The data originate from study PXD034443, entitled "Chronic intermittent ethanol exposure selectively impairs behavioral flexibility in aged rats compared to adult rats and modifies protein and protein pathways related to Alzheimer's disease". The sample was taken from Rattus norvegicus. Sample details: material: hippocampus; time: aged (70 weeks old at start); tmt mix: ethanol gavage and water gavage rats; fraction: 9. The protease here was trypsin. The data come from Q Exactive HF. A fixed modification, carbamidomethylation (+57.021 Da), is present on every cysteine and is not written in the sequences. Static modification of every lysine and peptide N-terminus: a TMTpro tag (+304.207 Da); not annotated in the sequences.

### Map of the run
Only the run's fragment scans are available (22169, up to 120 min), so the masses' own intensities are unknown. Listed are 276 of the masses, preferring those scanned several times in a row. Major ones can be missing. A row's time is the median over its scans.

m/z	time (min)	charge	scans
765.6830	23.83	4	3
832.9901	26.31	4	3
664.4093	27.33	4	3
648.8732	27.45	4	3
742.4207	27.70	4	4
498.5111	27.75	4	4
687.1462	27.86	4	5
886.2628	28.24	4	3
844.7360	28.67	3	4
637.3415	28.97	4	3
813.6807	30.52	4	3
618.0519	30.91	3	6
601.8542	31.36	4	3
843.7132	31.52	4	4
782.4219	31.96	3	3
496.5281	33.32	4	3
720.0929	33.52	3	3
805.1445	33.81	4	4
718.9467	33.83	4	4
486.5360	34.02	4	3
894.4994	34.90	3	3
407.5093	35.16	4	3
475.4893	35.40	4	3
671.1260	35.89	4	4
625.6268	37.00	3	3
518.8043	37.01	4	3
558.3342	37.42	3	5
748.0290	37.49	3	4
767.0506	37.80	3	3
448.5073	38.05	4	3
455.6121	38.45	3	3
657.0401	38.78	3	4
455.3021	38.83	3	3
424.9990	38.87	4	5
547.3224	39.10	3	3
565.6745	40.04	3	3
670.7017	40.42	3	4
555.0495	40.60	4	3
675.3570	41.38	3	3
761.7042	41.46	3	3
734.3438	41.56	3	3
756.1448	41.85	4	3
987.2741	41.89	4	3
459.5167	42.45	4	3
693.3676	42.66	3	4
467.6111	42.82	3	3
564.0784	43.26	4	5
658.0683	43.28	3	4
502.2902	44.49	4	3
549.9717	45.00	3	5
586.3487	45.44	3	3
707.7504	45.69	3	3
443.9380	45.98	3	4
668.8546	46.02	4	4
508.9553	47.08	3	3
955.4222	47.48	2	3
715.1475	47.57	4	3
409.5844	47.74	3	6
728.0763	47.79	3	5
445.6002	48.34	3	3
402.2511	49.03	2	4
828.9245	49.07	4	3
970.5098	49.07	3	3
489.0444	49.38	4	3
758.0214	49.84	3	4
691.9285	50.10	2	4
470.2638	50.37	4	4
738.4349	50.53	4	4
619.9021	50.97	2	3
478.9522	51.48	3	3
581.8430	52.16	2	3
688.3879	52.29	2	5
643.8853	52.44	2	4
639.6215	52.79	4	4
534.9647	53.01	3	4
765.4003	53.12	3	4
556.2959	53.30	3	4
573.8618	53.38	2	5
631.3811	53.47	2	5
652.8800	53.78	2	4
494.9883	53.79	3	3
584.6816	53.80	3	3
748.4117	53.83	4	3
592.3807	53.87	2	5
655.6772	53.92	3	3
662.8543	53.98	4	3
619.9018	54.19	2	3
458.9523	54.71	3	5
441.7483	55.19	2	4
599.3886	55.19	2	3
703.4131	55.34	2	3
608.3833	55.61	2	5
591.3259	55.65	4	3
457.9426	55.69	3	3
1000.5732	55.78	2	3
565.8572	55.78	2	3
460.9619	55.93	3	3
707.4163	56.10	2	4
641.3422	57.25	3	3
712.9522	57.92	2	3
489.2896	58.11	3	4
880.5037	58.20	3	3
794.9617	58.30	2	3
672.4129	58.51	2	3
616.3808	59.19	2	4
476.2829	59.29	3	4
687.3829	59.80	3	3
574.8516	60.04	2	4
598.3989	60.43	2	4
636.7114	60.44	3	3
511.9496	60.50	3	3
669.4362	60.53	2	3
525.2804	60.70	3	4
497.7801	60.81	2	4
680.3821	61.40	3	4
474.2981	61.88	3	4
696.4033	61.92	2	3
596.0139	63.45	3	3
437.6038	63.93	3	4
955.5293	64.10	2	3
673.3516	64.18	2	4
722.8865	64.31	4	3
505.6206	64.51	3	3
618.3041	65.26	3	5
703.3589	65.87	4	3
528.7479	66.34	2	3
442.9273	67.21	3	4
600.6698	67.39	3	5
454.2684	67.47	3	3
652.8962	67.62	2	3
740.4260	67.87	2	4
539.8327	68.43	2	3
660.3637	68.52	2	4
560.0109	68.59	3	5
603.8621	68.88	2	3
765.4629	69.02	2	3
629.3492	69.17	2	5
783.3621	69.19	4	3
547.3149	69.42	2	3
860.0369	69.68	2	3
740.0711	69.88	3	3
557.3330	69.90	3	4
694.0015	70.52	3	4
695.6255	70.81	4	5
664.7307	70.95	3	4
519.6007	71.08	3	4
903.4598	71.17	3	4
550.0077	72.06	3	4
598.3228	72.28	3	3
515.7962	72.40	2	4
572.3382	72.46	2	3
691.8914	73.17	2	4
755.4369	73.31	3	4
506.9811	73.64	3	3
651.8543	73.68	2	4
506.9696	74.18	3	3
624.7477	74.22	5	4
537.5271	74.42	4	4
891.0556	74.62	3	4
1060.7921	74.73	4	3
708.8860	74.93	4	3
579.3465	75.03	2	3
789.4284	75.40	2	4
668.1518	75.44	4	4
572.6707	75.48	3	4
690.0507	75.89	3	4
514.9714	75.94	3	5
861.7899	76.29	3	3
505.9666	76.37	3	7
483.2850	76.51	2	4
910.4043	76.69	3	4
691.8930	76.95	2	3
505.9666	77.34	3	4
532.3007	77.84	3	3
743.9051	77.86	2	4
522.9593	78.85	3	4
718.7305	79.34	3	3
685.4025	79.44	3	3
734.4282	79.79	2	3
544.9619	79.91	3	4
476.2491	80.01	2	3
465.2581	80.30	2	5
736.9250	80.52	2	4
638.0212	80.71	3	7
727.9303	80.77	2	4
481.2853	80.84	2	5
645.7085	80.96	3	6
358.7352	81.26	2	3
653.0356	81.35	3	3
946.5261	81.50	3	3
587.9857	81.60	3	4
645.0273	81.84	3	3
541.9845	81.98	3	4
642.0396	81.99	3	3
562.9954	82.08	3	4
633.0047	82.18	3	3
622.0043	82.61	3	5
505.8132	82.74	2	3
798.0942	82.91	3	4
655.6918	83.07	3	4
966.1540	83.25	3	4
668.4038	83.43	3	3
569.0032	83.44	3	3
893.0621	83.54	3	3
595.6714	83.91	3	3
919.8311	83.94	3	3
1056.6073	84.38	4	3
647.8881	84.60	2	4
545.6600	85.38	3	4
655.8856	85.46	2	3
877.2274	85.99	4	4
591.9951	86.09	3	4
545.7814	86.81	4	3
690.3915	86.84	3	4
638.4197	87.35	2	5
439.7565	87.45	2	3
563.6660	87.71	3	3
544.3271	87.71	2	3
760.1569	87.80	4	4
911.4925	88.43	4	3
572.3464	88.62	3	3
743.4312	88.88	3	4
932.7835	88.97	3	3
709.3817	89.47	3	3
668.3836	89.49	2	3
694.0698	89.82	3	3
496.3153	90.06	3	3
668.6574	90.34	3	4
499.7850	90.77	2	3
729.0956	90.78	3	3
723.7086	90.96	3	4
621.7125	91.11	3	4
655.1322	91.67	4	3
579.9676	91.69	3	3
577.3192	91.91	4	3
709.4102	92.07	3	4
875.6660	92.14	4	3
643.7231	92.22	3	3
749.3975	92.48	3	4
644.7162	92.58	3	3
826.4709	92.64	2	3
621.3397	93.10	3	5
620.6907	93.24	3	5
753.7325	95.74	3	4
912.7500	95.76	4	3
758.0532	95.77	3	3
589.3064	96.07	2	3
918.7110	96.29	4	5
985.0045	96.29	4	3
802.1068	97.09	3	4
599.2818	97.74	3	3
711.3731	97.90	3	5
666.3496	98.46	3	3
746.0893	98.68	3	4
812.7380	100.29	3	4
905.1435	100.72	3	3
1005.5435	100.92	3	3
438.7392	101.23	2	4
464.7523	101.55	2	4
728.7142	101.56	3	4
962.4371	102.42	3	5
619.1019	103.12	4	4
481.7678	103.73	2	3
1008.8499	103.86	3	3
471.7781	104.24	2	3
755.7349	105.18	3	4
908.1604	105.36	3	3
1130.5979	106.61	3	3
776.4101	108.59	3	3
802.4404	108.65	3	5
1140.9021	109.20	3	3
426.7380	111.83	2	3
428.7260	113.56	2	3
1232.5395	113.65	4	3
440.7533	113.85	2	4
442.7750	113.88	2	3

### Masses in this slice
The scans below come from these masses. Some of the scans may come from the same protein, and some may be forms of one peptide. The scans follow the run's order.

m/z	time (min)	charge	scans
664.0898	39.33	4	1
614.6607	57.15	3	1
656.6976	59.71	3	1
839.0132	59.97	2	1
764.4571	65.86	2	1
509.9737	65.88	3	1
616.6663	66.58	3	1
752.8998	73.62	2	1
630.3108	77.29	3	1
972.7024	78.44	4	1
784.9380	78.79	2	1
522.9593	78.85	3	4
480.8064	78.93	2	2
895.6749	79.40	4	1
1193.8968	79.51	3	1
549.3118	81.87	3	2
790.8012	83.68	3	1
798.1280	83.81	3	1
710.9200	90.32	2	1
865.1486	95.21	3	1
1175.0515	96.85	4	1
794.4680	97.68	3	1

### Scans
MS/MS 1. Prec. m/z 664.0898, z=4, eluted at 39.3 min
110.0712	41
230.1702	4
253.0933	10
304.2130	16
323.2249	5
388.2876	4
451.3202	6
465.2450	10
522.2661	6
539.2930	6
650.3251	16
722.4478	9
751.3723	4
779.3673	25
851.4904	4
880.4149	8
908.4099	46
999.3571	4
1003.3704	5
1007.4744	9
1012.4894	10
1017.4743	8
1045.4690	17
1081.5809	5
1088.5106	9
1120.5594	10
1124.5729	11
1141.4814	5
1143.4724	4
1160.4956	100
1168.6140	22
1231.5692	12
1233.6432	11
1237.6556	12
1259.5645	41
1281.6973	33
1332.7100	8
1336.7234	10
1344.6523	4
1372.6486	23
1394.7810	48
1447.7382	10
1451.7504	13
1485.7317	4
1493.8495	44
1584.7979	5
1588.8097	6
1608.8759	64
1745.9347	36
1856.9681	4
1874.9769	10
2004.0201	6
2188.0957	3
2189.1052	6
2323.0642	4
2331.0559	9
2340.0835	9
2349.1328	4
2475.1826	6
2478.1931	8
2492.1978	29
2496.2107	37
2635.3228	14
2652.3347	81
Matches: {"CGQEEHDVLLSTEEDRK": "99%"}
From: Testin (Tes, Q2LAP6)
Peak assignments: imm(H) 110.0712; internal HD 253.0933; y2++ 304.2130; y1 451.3202; b1 465.2450; b2 522.2661; b3 650.3251; y3 722.4478; a4 751.3723; b4 779.3673; y4 851.4904; a5 880.4149; b5 908.4099; a6 1017.4743; b6 1045.4690; y6 1081.5809; b7-NH3 1143.4724; b7 1160.4956; y7 1168.6140; a8 1231.5692; b8 1259.5645; y8 1281.6973; a9 1344.6523; b9 1372.6486; y9 1394.7810; b10 1485.7317; y10 1493.8495; y11 1608.8759; y12 1745.9347; y13-H2O 1856.9681; y13 1874.9769; y14 2004.0201; y16 2189.1052

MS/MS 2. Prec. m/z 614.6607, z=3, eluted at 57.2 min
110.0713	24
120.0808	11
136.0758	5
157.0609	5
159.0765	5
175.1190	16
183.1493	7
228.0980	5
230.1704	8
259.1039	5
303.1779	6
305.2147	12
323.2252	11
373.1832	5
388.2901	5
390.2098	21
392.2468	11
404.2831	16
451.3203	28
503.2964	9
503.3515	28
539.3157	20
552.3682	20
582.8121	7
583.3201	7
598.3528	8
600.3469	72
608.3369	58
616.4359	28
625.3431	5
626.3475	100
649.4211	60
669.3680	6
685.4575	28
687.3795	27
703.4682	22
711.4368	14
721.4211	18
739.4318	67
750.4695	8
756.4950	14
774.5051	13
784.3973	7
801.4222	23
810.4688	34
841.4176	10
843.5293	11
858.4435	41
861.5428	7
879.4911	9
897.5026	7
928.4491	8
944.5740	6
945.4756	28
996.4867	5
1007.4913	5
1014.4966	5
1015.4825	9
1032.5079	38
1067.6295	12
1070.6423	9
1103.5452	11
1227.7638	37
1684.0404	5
Matches: {"SFSLASSGNSPISQR": "99%"}
From: Oxysterol-binding protein (Osbpl11, A6IRL8)
Peak assignments: imm(F) 120.0808; internal AS 159.0765; y1 175.1190; internal SGN 259.1039; y2 303.1779; whole tag 305.2147; y3-NH3 373.1832; y3 390.2098; b1 392.2468; y4 503.2964; b2 539.3157; y5-NH3 583.3201; a3 598.3528; y5 600.3469; b3-H2O 608.3369; b3 626.3475; y6-H2O 669.3680; y6 687.3795; a4 711.4368; b4-H2O 721.4211; b4 739.4318; y7-NH3 784.3973; y7 801.4222; b5 810.4688; y8-NH3 841.4176; y8 858.4435; b6-H2O 879.4911; b6 897.5026; y9-NH3 928.4491; y9 945.4756; y10-H2O 1014.4966; y10-NH3 1015.4825; y10 1032.5079; y11 1103.5452

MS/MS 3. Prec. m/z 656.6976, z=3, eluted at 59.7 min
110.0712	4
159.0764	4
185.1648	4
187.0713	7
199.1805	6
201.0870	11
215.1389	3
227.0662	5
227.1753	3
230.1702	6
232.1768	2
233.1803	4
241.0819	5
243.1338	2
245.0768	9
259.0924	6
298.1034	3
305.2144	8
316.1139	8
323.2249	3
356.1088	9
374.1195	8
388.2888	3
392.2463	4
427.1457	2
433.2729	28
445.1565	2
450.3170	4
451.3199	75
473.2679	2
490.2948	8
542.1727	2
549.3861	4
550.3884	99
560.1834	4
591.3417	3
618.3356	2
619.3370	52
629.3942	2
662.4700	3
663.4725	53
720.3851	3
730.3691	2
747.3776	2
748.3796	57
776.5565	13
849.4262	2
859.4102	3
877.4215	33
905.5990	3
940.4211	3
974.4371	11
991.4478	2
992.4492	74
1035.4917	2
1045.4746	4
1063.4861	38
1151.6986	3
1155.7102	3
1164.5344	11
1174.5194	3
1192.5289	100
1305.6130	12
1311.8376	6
Matches: {"QGEEEDAEIIVK": "99%"}
From: Poly(U)-binding-splicing factor PUF60 (Puf60, Q9WV25)
Peak assignments: internal GE-CO 159.0764; internal GE 187.0713; internal II-CO 199.1805; internal AE 201.0870; internal EI-CO 215.1389; internal ED-H2O 227.0662; internal II 227.1753; internal EE-H2O 241.0819; internal EI 243.1338; internal ED 245.0768; internal EE 259.0924; internal GEE-H2O 298.1034; whole tag 305.2144; internal GEE 316.1139; internal EED-H2O 356.1088; internal EED 374.1195; b1 433.2729; internal GEEE 445.1565; y1 451.3199; b2-NH3 473.2679; b2 490.2948; y2 550.3884; a3 591.3417; b3 619.3370; y3 663.4725; a4 720.3851; b4-H2O 730.3691; b4 748.3796; y4 776.5565; a5 849.4262; b5-H2O 859.4102; b5 877.4215; y5 905.5990; b6-H2O 974.4371; b6 992.4492; a7 1035.4917; b7-H2O 1045.4746; b7 1063.4861; a8 1164.5344; b8-H2O 1174.5194; b8 1192.5289; b9 1305.6130

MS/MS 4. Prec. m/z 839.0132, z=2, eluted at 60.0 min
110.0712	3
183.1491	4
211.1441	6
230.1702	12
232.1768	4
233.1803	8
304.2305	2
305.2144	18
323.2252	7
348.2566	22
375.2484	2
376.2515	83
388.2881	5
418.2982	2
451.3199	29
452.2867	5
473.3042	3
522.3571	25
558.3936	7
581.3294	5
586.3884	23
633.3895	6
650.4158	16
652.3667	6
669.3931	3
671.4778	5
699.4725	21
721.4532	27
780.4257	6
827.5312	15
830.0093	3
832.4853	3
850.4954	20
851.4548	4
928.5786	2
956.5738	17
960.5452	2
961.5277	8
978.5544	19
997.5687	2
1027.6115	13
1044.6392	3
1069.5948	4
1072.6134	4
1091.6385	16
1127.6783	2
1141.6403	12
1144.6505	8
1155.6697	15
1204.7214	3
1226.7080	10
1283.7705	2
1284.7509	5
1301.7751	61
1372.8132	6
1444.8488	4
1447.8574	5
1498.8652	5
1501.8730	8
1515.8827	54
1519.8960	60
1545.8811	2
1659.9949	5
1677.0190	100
Matches: {"APLLQEAQAK": "99%"}
From: 5'-nucleotidase domain containing 3 (Nt5dc3, D3ZAI6)
Peak assignments: internal PL-CO 183.1491; internal PL 211.1441; whole tag 305.2144; a1 348.2566; b1 376.2515; y1 451.3199; internal PLLQ 452.2867; b2 473.3042; y2 522.3571; a3 558.3936; internal PLLQE 581.3294; b3 586.3884; y3-NH3 633.3895; y3 650.4158; internal PLLQEA 652.3667; a4 671.4778; b4 699.4725; y4 721.4532; b5 827.5312; precursor-H2O++ 830.0093; y5-H2O 832.4853; y5 850.4954; a6 928.5786; b6 956.5738; y6-H2O 960.5452; y6-NH3 961.5277; y6 978.5544; b7 1027.6115; y7 1091.6385; a8 1127.6783; b8 1155.6697; y8 1204.7214; b9 1226.7080; y9-H2O 1283.7705; y9-NH3 1284.7509; y9 1301.7751; precursor 1677.0190

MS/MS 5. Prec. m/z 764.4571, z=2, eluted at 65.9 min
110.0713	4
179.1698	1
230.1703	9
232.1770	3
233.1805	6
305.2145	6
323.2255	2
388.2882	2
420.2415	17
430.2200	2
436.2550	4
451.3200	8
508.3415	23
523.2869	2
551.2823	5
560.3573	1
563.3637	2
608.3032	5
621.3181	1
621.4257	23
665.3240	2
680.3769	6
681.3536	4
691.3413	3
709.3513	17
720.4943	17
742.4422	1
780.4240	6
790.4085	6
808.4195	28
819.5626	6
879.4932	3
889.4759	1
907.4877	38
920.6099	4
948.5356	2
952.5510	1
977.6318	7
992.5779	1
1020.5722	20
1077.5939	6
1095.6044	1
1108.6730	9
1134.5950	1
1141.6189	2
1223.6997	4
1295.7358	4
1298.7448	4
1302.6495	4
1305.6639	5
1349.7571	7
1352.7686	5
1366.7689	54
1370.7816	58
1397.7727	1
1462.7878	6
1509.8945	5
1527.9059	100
Matches: {"DMGTVVLGK": "99%"}
From: G1 to S phase transition 1 (Gspt1, M0RC00)
Peak assignments: whole tag 305.2145; b1 420.2415; y1 451.3200; y2 508.3415; a2 523.2869; b2 551.2823; b3 608.3032; y3 621.4257; a4 681.3536; b4-H2O 691.3413; b4 709.3513; y4 720.4943; a5 780.4240; b5-H2O 790.4085; b5 808.4195; y5 819.5626; a6 879.4932; b6-H2O 889.4759; b6 907.4877; y6 920.6099; y7 977.6318; a7 992.5779; b7 1020.5722; b8 1077.5939; y8 1108.6730; precursor 1527.9059

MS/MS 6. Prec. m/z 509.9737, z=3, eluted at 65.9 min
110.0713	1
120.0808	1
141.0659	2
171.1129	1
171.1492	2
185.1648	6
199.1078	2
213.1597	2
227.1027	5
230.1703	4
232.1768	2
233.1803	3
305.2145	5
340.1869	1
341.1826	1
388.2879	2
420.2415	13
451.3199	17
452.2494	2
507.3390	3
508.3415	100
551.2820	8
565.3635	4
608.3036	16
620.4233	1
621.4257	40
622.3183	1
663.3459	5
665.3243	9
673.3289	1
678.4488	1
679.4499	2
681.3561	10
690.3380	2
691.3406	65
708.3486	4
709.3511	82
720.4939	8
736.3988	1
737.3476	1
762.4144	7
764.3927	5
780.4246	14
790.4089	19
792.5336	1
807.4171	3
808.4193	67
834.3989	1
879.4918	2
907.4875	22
The same neutral mass as scan 5, at another charge and at about the same time. The peaks in common include scan 5's b3, b4, b5, b6, y1, y2, y3 and y4.
Matches: {"DMGTVVLGK": "99%"}
From: G1 to S phase transition 1 (Gspt1, M0RC00)
Peak assignments: internal LG 171.1129; internal VL-CO 185.1648; internal VL 213.1597; whole tag 305.2145; b1 420.2415; y1 451.3199; y2 508.3415; b2 551.2820; b3 608.3036; y3 621.4257; a4 681.3561; b4-H2O 691.3406; b4 709.3511; y4 720.4939; a5 780.4246; b5-H2O 790.4089; b5 808.4193; a6 879.4918; b6 907.4875

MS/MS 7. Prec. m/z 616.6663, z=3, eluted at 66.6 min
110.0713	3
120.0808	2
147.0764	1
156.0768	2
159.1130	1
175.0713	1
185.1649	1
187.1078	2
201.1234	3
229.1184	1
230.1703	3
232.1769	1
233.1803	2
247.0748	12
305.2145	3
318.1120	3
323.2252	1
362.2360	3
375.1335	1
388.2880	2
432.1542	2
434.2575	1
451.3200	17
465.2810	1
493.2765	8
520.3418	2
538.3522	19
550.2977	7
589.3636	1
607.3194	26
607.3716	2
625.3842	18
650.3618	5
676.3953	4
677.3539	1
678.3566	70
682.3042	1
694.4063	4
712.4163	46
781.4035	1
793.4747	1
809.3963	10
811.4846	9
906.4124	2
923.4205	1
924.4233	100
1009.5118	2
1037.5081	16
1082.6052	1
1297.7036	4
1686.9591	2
Matches: {"GMGGAMDLVSSSK": "99%"}
From: Succinyl-CoA:3-ketoacid coenzyme A transferase 1, mitochondrial (Oxct1, B2GV06)
Peak assignments: internal SS-CO 147.0764; internal VS-CO 159.1130; internal SS 175.0713; internal VS 187.1078; internal DL-CO 201.1234; internal DL 229.1184; internal MD 247.0748; whole tag 305.2145; internal AMD 318.1120; b1 362.2360; internal GAMD 375.1335; y1 451.3200; a2 465.2810; b2 493.2765; y2-H2O 520.3418; y2 538.3522; b3 550.2977; b4 607.3194; y3-H2O 607.3716; y3 625.3842; a5 650.3618; b5 678.3566; y4-H2O 694.4063; y4 712.4163; a6 781.4035; y5-H2O 793.4747; b6 809.3963; y5 811.4846; b7-H2O 906.4124; b7 924.4233; a8 1009.5118; b8 1037.5081

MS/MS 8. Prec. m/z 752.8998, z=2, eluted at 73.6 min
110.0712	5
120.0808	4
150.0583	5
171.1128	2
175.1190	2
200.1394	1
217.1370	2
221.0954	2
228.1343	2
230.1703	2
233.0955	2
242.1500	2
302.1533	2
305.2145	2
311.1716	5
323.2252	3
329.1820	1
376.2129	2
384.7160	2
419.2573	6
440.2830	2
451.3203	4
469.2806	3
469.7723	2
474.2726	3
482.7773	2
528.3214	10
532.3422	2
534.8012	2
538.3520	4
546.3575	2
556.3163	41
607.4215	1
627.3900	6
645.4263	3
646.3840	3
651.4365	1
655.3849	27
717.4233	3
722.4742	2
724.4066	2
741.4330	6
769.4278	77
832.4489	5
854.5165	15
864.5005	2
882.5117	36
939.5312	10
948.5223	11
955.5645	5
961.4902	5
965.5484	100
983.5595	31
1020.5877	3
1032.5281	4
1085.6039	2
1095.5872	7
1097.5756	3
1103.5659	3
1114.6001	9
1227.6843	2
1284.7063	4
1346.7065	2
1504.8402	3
Matches: {"GGHVNLTMLGAM": "99%"}
From: Succinyl-CoA:3-ketoacid coenzyme A transferase 1, mitochondrial (Oxct1, B2GV06)
Peak assignments: imm(H) 110.0712; y1 150.0583; internal LG 171.1128; internal NL-CO 200.1394; y2 221.0954; internal NL 228.1343; internal TM 233.0955; internal LGA 242.1500; internal MLG 302.1533; whole tag 305.2145; internal NLT-H2O 311.1716; internal NLT 329.1820; b2 419.2573; a3 528.3214; b3 556.3163; a4 627.3900; b4 655.3849; a5 741.4330; b5 769.4278; a6 854.5165; b6-H2O 864.5005; b6 882.5117; a7 955.5645; b7-H2O 965.5484; b7 983.5595; b8-NH3 1097.5756; b8 1114.6001; b9 1227.6843; b10 1284.7063

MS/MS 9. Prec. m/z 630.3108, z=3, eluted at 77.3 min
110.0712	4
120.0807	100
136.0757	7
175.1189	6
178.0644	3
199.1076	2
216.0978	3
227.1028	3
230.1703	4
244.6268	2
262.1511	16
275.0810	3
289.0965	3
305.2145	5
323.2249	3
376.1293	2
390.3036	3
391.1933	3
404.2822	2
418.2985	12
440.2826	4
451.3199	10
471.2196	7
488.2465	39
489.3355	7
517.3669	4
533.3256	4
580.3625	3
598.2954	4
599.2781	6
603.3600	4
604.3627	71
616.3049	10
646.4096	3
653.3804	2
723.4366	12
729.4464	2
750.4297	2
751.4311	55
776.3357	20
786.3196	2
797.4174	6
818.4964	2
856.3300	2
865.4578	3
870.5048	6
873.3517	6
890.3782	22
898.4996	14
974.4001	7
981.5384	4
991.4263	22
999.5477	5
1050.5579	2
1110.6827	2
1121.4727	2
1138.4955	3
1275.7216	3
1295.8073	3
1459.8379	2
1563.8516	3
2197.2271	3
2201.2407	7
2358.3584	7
Matches: {"LADFFTNCQPESR": "99%"}
From: GDNF family receptor alpha-1 (Gfra1, Q62997)
Peak assignments: imm(F) 120.0807; y1 175.1189; internal PE-CO 199.1076; internal TN 216.0978; internal PE 227.1028; y4++ 244.6268; y2 262.1511; internal NC 275.0810; internal CQ 289.0965; whole tag 305.2145; internal TNC 376.1293; a1 390.3036; y3 391.1933; b1 418.2985; y4-NH3 471.2196; y4 488.2465; b2 489.3355; y5-H2O 598.2954; y5-NH3 599.2781; b3 604.3627; y5 616.3049; a4 723.4366; b4 751.4311; y6 776.3357; a5 870.5048; y7-NH3 873.3517; y7 890.3782; b5 898.4996; y8-NH3 974.4001; b6-H2O 981.5384; y8 991.4263; b6 999.5477; y9-NH3 1121.4727; y9 1138.4955

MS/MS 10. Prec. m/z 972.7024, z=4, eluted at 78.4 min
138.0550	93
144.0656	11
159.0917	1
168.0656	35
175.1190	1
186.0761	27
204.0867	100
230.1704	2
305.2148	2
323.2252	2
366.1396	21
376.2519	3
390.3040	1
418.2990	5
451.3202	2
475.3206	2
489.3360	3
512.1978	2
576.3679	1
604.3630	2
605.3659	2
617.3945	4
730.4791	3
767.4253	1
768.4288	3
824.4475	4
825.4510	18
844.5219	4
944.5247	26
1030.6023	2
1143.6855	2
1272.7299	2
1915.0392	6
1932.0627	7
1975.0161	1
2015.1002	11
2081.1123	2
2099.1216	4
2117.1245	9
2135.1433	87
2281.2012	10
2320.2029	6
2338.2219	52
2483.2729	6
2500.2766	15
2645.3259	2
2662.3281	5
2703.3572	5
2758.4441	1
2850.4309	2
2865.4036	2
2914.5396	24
Matches: {"ALQLNWLENGNLSR with an N-glycan of about 1956 Da, composition not settled": "90%"}
From: Tyrosine-protein phosphatase non-receptor type substrate 1 (Sirpa, P97710)
Peak assignments: oxonium HexNAc fragment 138.0550; oxonium HexNAc fragment 144.0656; imm(W) 159.0917; oxonium HexNAc-2H2O 168.0656; y1 175.1190; oxonium HexNAc-H2O 186.0761; oxonium HexNAc 204.0867; whole tag 305.2148; oxonium HexHexNAc 366.1396; b1 376.2519; b2 489.3360; oxonium HexHexNAcFuc 512.1978; b3 617.3945; b4 730.4791; b5 844.5219; b6 1030.6023; b7 1143.6855; b8 1272.7299; Y0 1932.0627; Y1 2135.1433; Y1+Fuc 2281.2012; Y2 2338.2219; Y3 2500.2766; Y4 2662.3281

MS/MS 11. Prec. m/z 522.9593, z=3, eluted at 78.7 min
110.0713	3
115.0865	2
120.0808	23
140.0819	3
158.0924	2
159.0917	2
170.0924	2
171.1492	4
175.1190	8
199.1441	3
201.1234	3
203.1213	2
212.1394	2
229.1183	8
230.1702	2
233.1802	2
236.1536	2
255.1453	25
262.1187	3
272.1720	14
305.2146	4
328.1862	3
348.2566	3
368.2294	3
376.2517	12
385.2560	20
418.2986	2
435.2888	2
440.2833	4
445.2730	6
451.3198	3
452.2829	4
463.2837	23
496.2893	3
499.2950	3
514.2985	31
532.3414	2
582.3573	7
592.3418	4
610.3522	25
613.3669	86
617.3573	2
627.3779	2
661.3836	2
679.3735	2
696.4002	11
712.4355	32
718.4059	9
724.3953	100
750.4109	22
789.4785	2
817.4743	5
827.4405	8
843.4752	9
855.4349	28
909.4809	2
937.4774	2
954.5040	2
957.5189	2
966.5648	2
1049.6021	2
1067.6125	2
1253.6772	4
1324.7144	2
Matches: {"ASFNMVVEIPR": "99%"}
From: inorganic diphosphatase (Ppa2, D4A830)
Peak assignments: imm(F) 120.0808; y1-NH3 158.0924; internal VV-CO 171.1492; y1 175.1190; internal VV 199.1441; internal VE-CO 201.1234; internal VE 229.1183; y2-NH3 255.1453; internal FN 262.1187; y2 272.1720; whole tag 305.2146; internal VVE 328.1862; a1 348.2566; y3-NH3 368.2294; b1 376.2517; y3 385.2560; a2 435.2888; b2-H2O 445.2730; b2 463.2837; y4-H2O 496.2893; y4 514.2985; a3 582.3573; b3-H2O 592.3418; b3 610.3522; y5 613.3669; a4 696.4002; y6 712.4355; b4 724.3953; a5 827.4405; y7 843.4752; b5 855.4349; b6-NH3 937.4774; b6 954.5040; y8 957.5189

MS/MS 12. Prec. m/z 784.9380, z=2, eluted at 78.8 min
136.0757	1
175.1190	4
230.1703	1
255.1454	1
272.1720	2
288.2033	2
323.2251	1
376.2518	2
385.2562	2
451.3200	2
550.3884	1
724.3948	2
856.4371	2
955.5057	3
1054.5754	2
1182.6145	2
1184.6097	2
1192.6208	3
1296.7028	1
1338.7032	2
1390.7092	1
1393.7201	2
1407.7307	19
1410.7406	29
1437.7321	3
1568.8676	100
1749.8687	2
Matches: {"ASFNMVVEIPR at M+2": "90%"}
From: inorganic diphosphatase (Ppa2, D4A830)
Peak assignments: y1 175.1190; y2-NH3 255.1454; y2 272.1720; b1 376.2518; y3 385.2562; b4 724.3948; b8 1182.6145

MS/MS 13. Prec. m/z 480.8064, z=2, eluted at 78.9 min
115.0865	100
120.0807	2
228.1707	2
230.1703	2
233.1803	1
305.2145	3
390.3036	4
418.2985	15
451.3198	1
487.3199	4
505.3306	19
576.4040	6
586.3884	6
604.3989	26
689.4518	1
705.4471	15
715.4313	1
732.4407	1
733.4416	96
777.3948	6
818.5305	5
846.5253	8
Matches: not identified

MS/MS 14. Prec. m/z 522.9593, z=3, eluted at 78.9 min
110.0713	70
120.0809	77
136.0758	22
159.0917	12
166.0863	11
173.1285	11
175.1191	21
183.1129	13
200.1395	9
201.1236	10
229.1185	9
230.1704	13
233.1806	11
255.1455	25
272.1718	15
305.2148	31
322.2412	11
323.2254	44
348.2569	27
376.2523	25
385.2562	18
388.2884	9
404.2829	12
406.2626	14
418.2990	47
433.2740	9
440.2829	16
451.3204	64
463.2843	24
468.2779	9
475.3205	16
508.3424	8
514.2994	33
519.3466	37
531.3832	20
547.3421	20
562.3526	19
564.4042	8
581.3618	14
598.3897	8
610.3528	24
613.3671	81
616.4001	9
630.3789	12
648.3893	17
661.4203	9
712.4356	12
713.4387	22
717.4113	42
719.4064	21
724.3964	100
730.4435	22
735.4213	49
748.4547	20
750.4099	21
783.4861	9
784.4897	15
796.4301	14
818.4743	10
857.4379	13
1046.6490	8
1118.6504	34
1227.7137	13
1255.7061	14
The same precursor as scan 11 and at about the same time. The peaks in common include scan 11's b3, b4, y1, y2, y3, y4, y5 and y6.
Matches: {"ASFNMVVEIPR": "99%"}
From: inorganic diphosphatase (Ppa2, D4A830)
Peak assignments: imm(F) 120.0809; y1 175.1191; y2-NH3 255.1455; y2 272.1718; whole tag 305.2148; a1 348.2569; b1 376.2523; y3 385.2562; b2 463.2843; y4 514.2994; b3 610.3528; y5 613.3671; y6 712.4356; b4 724.3964

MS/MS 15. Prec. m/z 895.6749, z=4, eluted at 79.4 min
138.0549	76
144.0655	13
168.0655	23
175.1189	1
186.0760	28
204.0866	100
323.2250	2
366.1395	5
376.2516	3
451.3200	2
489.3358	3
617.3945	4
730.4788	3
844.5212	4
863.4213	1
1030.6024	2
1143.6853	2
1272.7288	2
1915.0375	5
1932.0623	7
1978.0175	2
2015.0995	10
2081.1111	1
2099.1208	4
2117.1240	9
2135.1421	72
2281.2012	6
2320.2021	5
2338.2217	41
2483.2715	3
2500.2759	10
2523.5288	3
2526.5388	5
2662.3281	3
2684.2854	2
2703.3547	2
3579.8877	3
Matches: {"ALQLNWLENGN[Glycan:HexNAc5Hex3Fuc1]LSR": "90%"}
From: Tyrosine-protein phosphatase non-receptor type substrate 1 (Sirpa, P97710)
Peak assignments: oxonium HexNAc fragment 138.0549; oxonium HexNAc fragment 144.0655; oxonium HexNAc-2H2O 168.0655; y1 175.1189; oxonium HexNAc-H2O 186.0760; oxonium HexNAc 204.0866; oxonium HexHexNAc 366.1395; b1 376.2516; b2 489.3358; b3 617.3945; b4 730.4788; b5 844.5212; b6 1030.6024; b7 1143.6853; b8 1272.7288; Y0 1932.0623; Y1 2135.1421; Y1+Fuc 2281.2012; Y2 2338.2217; Y3 2500.2759; Y4 2662.3281

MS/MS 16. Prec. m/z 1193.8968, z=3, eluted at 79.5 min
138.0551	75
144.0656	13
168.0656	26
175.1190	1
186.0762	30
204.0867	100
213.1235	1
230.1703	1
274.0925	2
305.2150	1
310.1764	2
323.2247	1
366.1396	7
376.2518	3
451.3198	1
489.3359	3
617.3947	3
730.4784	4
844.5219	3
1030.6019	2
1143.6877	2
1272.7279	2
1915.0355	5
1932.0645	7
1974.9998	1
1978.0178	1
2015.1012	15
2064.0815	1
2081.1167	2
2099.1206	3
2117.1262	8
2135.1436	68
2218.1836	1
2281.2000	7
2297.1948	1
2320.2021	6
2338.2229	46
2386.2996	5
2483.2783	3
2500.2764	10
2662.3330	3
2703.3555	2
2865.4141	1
Matches: {"ALQLNWLENGN[Glycan:HexNAc5Hex3Fuc1]LSR": "90%"}
From: Tyrosine-protein phosphatase non-receptor type substrate 1 (Sirpa, P97710)
Peak assignments: oxonium HexNAc fragment 138.0551; oxonium HexNAc fragment 144.0656; oxonium HexNAc-2H2O 168.0656; y1 175.1190; oxonium HexNAc-H2O 186.0762; oxonium HexNAc 204.0867; whole tag 305.2150; oxonium HexHexNAc 366.1396; b1 376.2518; b2 489.3359; b3 617.3947; b4 730.4784; b5 844.5219; b6 1030.6019; b7 1143.6877; b8 1272.7279; Y0 1932.0645; Y1 2135.1436; Y1+Fuc 2281.2000; Y2 2338.2229; Y3 2500.2764; Y4 2662.3330

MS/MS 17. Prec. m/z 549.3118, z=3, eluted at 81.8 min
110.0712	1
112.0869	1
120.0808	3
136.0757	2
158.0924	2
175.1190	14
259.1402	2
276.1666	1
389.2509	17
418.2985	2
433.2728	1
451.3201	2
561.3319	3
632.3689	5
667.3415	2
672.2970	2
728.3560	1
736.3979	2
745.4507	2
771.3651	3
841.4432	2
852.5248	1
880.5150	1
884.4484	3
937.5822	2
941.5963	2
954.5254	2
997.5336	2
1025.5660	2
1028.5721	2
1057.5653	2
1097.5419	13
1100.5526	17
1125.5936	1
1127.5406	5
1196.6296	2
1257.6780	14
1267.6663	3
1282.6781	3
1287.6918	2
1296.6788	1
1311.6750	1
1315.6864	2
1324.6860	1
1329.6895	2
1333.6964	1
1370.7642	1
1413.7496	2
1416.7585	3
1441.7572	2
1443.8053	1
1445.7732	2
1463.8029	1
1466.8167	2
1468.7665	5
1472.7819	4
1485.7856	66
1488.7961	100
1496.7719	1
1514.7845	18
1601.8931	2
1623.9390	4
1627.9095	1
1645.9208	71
Matches: not identified

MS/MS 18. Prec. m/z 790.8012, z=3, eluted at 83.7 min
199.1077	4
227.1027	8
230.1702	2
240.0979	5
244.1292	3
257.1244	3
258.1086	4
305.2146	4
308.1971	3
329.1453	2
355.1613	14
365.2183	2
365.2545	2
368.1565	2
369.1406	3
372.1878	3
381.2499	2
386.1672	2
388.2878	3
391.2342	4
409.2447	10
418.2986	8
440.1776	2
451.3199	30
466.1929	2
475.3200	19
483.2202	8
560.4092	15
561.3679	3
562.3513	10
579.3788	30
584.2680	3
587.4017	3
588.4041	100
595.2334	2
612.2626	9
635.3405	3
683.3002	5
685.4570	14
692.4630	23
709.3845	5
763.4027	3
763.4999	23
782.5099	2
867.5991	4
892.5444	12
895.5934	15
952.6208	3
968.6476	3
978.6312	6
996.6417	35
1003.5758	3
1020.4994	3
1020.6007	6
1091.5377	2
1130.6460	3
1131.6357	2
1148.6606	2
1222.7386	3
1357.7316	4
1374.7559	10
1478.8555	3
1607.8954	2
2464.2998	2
Matches: {"LGLPPLTPEQQEALQK": "99%"}
From: Poly(U)-binding-splicing factor PUF60 (Puf60, Q9WV25)
Peak assignments: internal TP 199.1077; internal PE 227.1027; internal EQ-H2O 240.0979; internal QQ 257.1244; internal EQ 258.1086; whole tag 305.2146; internal LPP 308.1971; internal QEA 329.1453; internal PEQ 355.1613; internal GLPP 365.2183; internal EQQ-H2O 368.1565; internal EQQ 386.1672; internal PPLT 409.2447; b1 418.2986; y1 451.3199; b2 475.3200; internal PEQQ 483.2202; a3 560.4092; y2-H2O 561.3679; y2-NH3 562.3513; y2 579.3788; b3 588.4041; internal PEQQE 612.2626; internal PPLTPE 635.3405; internal PEQQEA 683.3002; b4 685.4570; y3 692.4630; y4 763.4999; b5 782.5099; a6 867.5991; y5 892.5444; b6 895.5934; a7 968.6476; b7-H2O 978.6312; b7 996.6417; y6-NH3 1003.5758; y6 1020.6007; y7-H2O 1130.6460; y7-NH3 1131.6357; y7 1148.6606; b9 1222.7386; y9-NH3 1357.7316; y9 1374.7559; b11 1478.8555; b12 1607.8954

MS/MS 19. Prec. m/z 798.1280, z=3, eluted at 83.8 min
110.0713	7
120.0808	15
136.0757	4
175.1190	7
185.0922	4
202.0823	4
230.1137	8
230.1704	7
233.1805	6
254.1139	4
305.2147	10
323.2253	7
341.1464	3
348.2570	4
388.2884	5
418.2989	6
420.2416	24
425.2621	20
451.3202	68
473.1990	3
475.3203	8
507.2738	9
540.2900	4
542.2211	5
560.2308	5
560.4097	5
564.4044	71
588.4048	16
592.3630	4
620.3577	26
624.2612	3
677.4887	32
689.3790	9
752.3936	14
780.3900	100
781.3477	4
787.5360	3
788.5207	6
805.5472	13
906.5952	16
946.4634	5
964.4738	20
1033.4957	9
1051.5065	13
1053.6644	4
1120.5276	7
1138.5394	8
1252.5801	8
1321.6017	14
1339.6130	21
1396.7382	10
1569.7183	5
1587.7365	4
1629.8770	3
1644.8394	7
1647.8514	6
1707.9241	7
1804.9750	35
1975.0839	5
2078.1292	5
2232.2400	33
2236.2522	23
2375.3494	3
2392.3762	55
Matches: {"LGLPPLTPEQQEALQK with a sodium ion in place of a proton (+21.982 Da) (unlocalised)": "35%", "LGLPPLTPEQQEAQLK + a sodium ion in place of a proton (+21.982 Da) (site open)": "5%"}
The order of two neighbouring residues is in doubt.
From: Poly(U)-binding-splicing factor PUF60 (Puf60, Q9WV25), if the peptide is right
Peak assignments under the best match: whole tag 305.2147; b1 418.2989; y1 451.3202; b2 475.3203; a3 560.4097; b3 588.4048; y9 1396.7382; b12 1629.8770; y12 1707.9241; y13 1804.9750; y15 1975.0839; precursor 2392.3762

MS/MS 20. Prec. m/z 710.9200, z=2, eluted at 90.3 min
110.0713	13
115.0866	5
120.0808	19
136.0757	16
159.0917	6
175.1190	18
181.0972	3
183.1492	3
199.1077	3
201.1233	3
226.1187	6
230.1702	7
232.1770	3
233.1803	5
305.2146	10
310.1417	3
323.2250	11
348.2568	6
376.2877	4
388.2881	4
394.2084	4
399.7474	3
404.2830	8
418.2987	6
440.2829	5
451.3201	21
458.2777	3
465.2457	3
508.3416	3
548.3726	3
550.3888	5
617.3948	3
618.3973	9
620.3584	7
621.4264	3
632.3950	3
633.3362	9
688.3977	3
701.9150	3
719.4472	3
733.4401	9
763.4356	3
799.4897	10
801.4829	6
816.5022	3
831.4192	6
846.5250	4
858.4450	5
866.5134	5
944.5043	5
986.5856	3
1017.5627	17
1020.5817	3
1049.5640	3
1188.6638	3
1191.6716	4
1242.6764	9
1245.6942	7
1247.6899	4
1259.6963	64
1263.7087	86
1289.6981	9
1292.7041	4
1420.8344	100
Matches: {"VSEILSALER": "90%"}
From: Elastin microfibril interfacer 1 (Emilin1, A0A8I6AGS7)
Peak assignments: y1 175.1190; whole tag 305.2146; a1 376.2877; b1 404.2830; b3 620.3584; y6 688.3977; precursor-H2O++ 701.9150; b4 733.4401; y7 801.4829; b5 846.5250; b7-H2O 986.5856; y9 1017.5627; precursor 1420.8344

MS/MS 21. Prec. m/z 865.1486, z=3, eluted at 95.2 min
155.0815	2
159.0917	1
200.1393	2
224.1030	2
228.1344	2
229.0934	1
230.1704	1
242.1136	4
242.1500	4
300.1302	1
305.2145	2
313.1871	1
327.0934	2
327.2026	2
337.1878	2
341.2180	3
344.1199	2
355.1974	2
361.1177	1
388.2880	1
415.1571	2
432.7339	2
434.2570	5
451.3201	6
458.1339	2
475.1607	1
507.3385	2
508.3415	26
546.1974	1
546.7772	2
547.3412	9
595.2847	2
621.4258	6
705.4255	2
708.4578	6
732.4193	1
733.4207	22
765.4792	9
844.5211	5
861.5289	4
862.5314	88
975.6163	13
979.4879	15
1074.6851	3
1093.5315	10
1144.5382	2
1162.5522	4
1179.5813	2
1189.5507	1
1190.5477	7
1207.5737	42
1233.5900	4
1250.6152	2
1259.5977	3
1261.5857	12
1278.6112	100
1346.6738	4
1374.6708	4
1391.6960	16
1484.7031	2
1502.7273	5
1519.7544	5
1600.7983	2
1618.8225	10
Matches: {"ELWMDNNALQVLPGSIGK": "99%"}
From: Leucine-rich repeat-containing protein 7 (Lrrc7, P70587)
Peak assignments: internal PG 155.0815; imm(W) 159.0917; internal QV-CO 200.1393; internal PGS-H2O 224.1030; internal QV 228.1344; internal NN 229.0934; internal PGS 242.1136; internal LQ 242.1500; internal NNA 300.1302; whole tag 305.2145; internal ALQ 313.1871; internal LQV 341.2180; internal DNN 344.1199; internal LPGS 355.1974; internal MDN 361.1177; internal DNNA 415.1571; b1 434.2570; y1 451.3201; internal MDNN 475.1607; y2 508.3415; b2 547.3412; y3 621.4258; a3 705.4255; y4 708.4578; b3 733.4207; y5 765.4792; y6-H2O 844.5211; y6 862.5314; y7 975.6163; b5 979.4879; y8 1074.6851; b6 1093.5315; a7 1179.5813; b7-NH3 1190.5477; b7 1207.5737; a8 1250.6152; b8-NH3 1261.5857; b8 1278.6112; b9-NH3 1374.6708; b9 1391.6960; b10-NH3 1502.7273; b10 1519.7544; b11-H2O 1600.7983; b11 1618.8225

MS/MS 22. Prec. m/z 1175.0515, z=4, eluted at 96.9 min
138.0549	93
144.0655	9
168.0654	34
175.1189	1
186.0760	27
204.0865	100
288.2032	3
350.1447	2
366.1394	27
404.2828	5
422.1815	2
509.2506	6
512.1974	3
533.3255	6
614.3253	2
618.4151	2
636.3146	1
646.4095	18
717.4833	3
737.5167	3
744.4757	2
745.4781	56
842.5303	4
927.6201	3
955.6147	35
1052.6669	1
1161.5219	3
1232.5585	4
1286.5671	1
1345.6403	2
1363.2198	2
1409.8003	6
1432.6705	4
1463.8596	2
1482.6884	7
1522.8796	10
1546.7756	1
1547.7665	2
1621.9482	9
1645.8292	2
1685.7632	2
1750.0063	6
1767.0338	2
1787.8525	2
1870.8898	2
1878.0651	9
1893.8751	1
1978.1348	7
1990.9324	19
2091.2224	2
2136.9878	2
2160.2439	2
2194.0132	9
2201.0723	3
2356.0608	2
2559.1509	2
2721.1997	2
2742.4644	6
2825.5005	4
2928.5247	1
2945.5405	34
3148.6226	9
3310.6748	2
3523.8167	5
Matches: {"VELVPLPPWQPVGENFTLSCR plus an N-glycan near 1955 Da; its composition is open": "90%"}
From: Intercellular adhesion molecule 5 (Icam5, D4A435)
Peak assignments: oxonium HexNAc fragment 138.0549; oxonium HexNAc fragment 144.0655; oxonium HexNAc-2H2O 168.0654; y1 175.1189; oxonium HexNAc-H2O 186.0760; oxonium HexNAc 204.0865; oxonium HexHexNAc 366.1394; b1 404.2828; y3 422.1815; internal PPWQ 509.2506; b2 533.3255; a3 618.4151; y5 636.3146; b3 646.4095; a4 717.4833; b4 745.4781; b5 842.5303; a6 927.6201; b6 955.6147; b7 1052.6669; b10 1463.8596; y15 1787.8525; Y0 2742.4644; Y1 2945.5405; Y2 3148.6226; Y3 3310.6748

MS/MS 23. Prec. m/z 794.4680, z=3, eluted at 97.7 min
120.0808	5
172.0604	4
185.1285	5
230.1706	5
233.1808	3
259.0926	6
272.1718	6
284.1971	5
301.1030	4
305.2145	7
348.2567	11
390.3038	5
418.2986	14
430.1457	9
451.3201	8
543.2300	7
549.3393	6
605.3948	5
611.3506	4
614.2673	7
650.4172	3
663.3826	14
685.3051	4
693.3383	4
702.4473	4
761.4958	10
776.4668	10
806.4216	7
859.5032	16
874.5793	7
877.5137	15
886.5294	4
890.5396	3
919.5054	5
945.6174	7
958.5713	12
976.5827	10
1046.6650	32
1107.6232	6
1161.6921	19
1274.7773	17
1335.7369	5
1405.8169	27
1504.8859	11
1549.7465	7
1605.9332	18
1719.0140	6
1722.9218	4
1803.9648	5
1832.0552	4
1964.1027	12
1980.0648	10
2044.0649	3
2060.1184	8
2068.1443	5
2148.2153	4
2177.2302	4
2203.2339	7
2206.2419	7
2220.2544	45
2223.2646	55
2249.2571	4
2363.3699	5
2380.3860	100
Matches: {"IMNLTVMLDTALGKPR": "99%"}
From: NudC domain-containing protein 1 (Nudcd1, A0A9K3Y8F7)
Peak assignments: internal AL 185.1285; y2 272.1718; whole tag 305.2145; a1 390.3038; b1 418.2986; b2 549.3393; b3 663.3826; y4 761.4958; b4 776.4668; b5-H2O 859.5032; y5 874.5793; b5 877.5137; y6 945.6174; b6-H2O 958.5713; b6 976.5827; y7 1046.6650; b7 1107.6232; y8 1161.6921; y9 1274.7773; b9 1335.7369; y10 1405.8169; y11 1504.8859; y12 1605.9332; y13 1719.0140; y15 1964.1027

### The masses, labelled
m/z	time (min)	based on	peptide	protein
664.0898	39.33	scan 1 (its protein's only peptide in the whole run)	CGQEEHDVLLSTEEDRK	Tes (rests on one peptide)
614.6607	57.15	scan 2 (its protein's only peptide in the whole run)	SFSLASSGNSPISQR	Osbpl11 (rests on one peptide)
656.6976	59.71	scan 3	QGEEEDAEIIVK	Puf60
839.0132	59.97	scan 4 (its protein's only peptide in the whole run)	APLLQEAQAK	Nt5dc3 (rests on one peptide)
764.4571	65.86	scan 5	DMGTVVLGK	Gspt1
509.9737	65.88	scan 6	DMGTVVLGK	Gspt1
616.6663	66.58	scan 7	GMGGAMDLVSSSK	Oxct1
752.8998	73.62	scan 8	GGHVNLTMLGAM	Oxct1
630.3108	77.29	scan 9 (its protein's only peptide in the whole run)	LADFFTNCQPESR	Gfra1 (rests on one peptide)
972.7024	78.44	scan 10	ALQLNWLENGNLSR plus an N-glycan near 1956 Da; its composition is open	Sirpa
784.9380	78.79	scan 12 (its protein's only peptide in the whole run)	ASFNMVVEIPR at M+2	Ppa2 (rests on one peptide)
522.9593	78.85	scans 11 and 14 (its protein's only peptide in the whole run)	ASFNMVVEIPR	Ppa2 (rests on one peptide)
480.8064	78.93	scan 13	unassigned	-
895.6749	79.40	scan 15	ALQLNWLENGN[Glycan:HexNAc5Hex3Fuc1]LSR	Sirpa
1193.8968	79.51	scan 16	ALQLNWLENGN[Glycan:HexNAc5Hex3Fuc1]LSR	Sirpa
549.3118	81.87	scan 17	unassigned	-
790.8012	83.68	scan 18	LGLPPLTPEQQEALQK	Puf60
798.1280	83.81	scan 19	LGLPPLTPEQQEALQK, carrying a sodium ion in place of a proton (+21.982 Da) at an undetermined site (only a guess)	Puf60, if the peptide is right
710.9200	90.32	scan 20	VSEILSALER	Emilin1
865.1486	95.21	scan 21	ELWMDNNALQVLPGSIGK	Lrrc7
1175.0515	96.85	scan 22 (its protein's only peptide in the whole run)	VELVPLPPWQPVGENFTLSCR carrying about 1955 Da of N-glycan of unsettled composition	Icam5 (rests on one peptide)
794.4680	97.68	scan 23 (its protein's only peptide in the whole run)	IMNLTVMLDTALGKPR	Nudcd1 (rests on one peptide)

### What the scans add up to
- Scans 3 and 18: 2 peptides of Poly(U)-binding-splicing factor PUF60 (Puf60, Q9WV25). These scans cover residues 59-74 and 508-519 of its 564 residues. Scan 19 may belong here too.
- Scans 7 and 8: 2 peptides of Succinyl-CoA:3-ketoacid coenzyme A transferase 1, mitochondrial (Oxct1, B2GV06). These scans cover residues 391-402 and 422-434 of its 520 residues.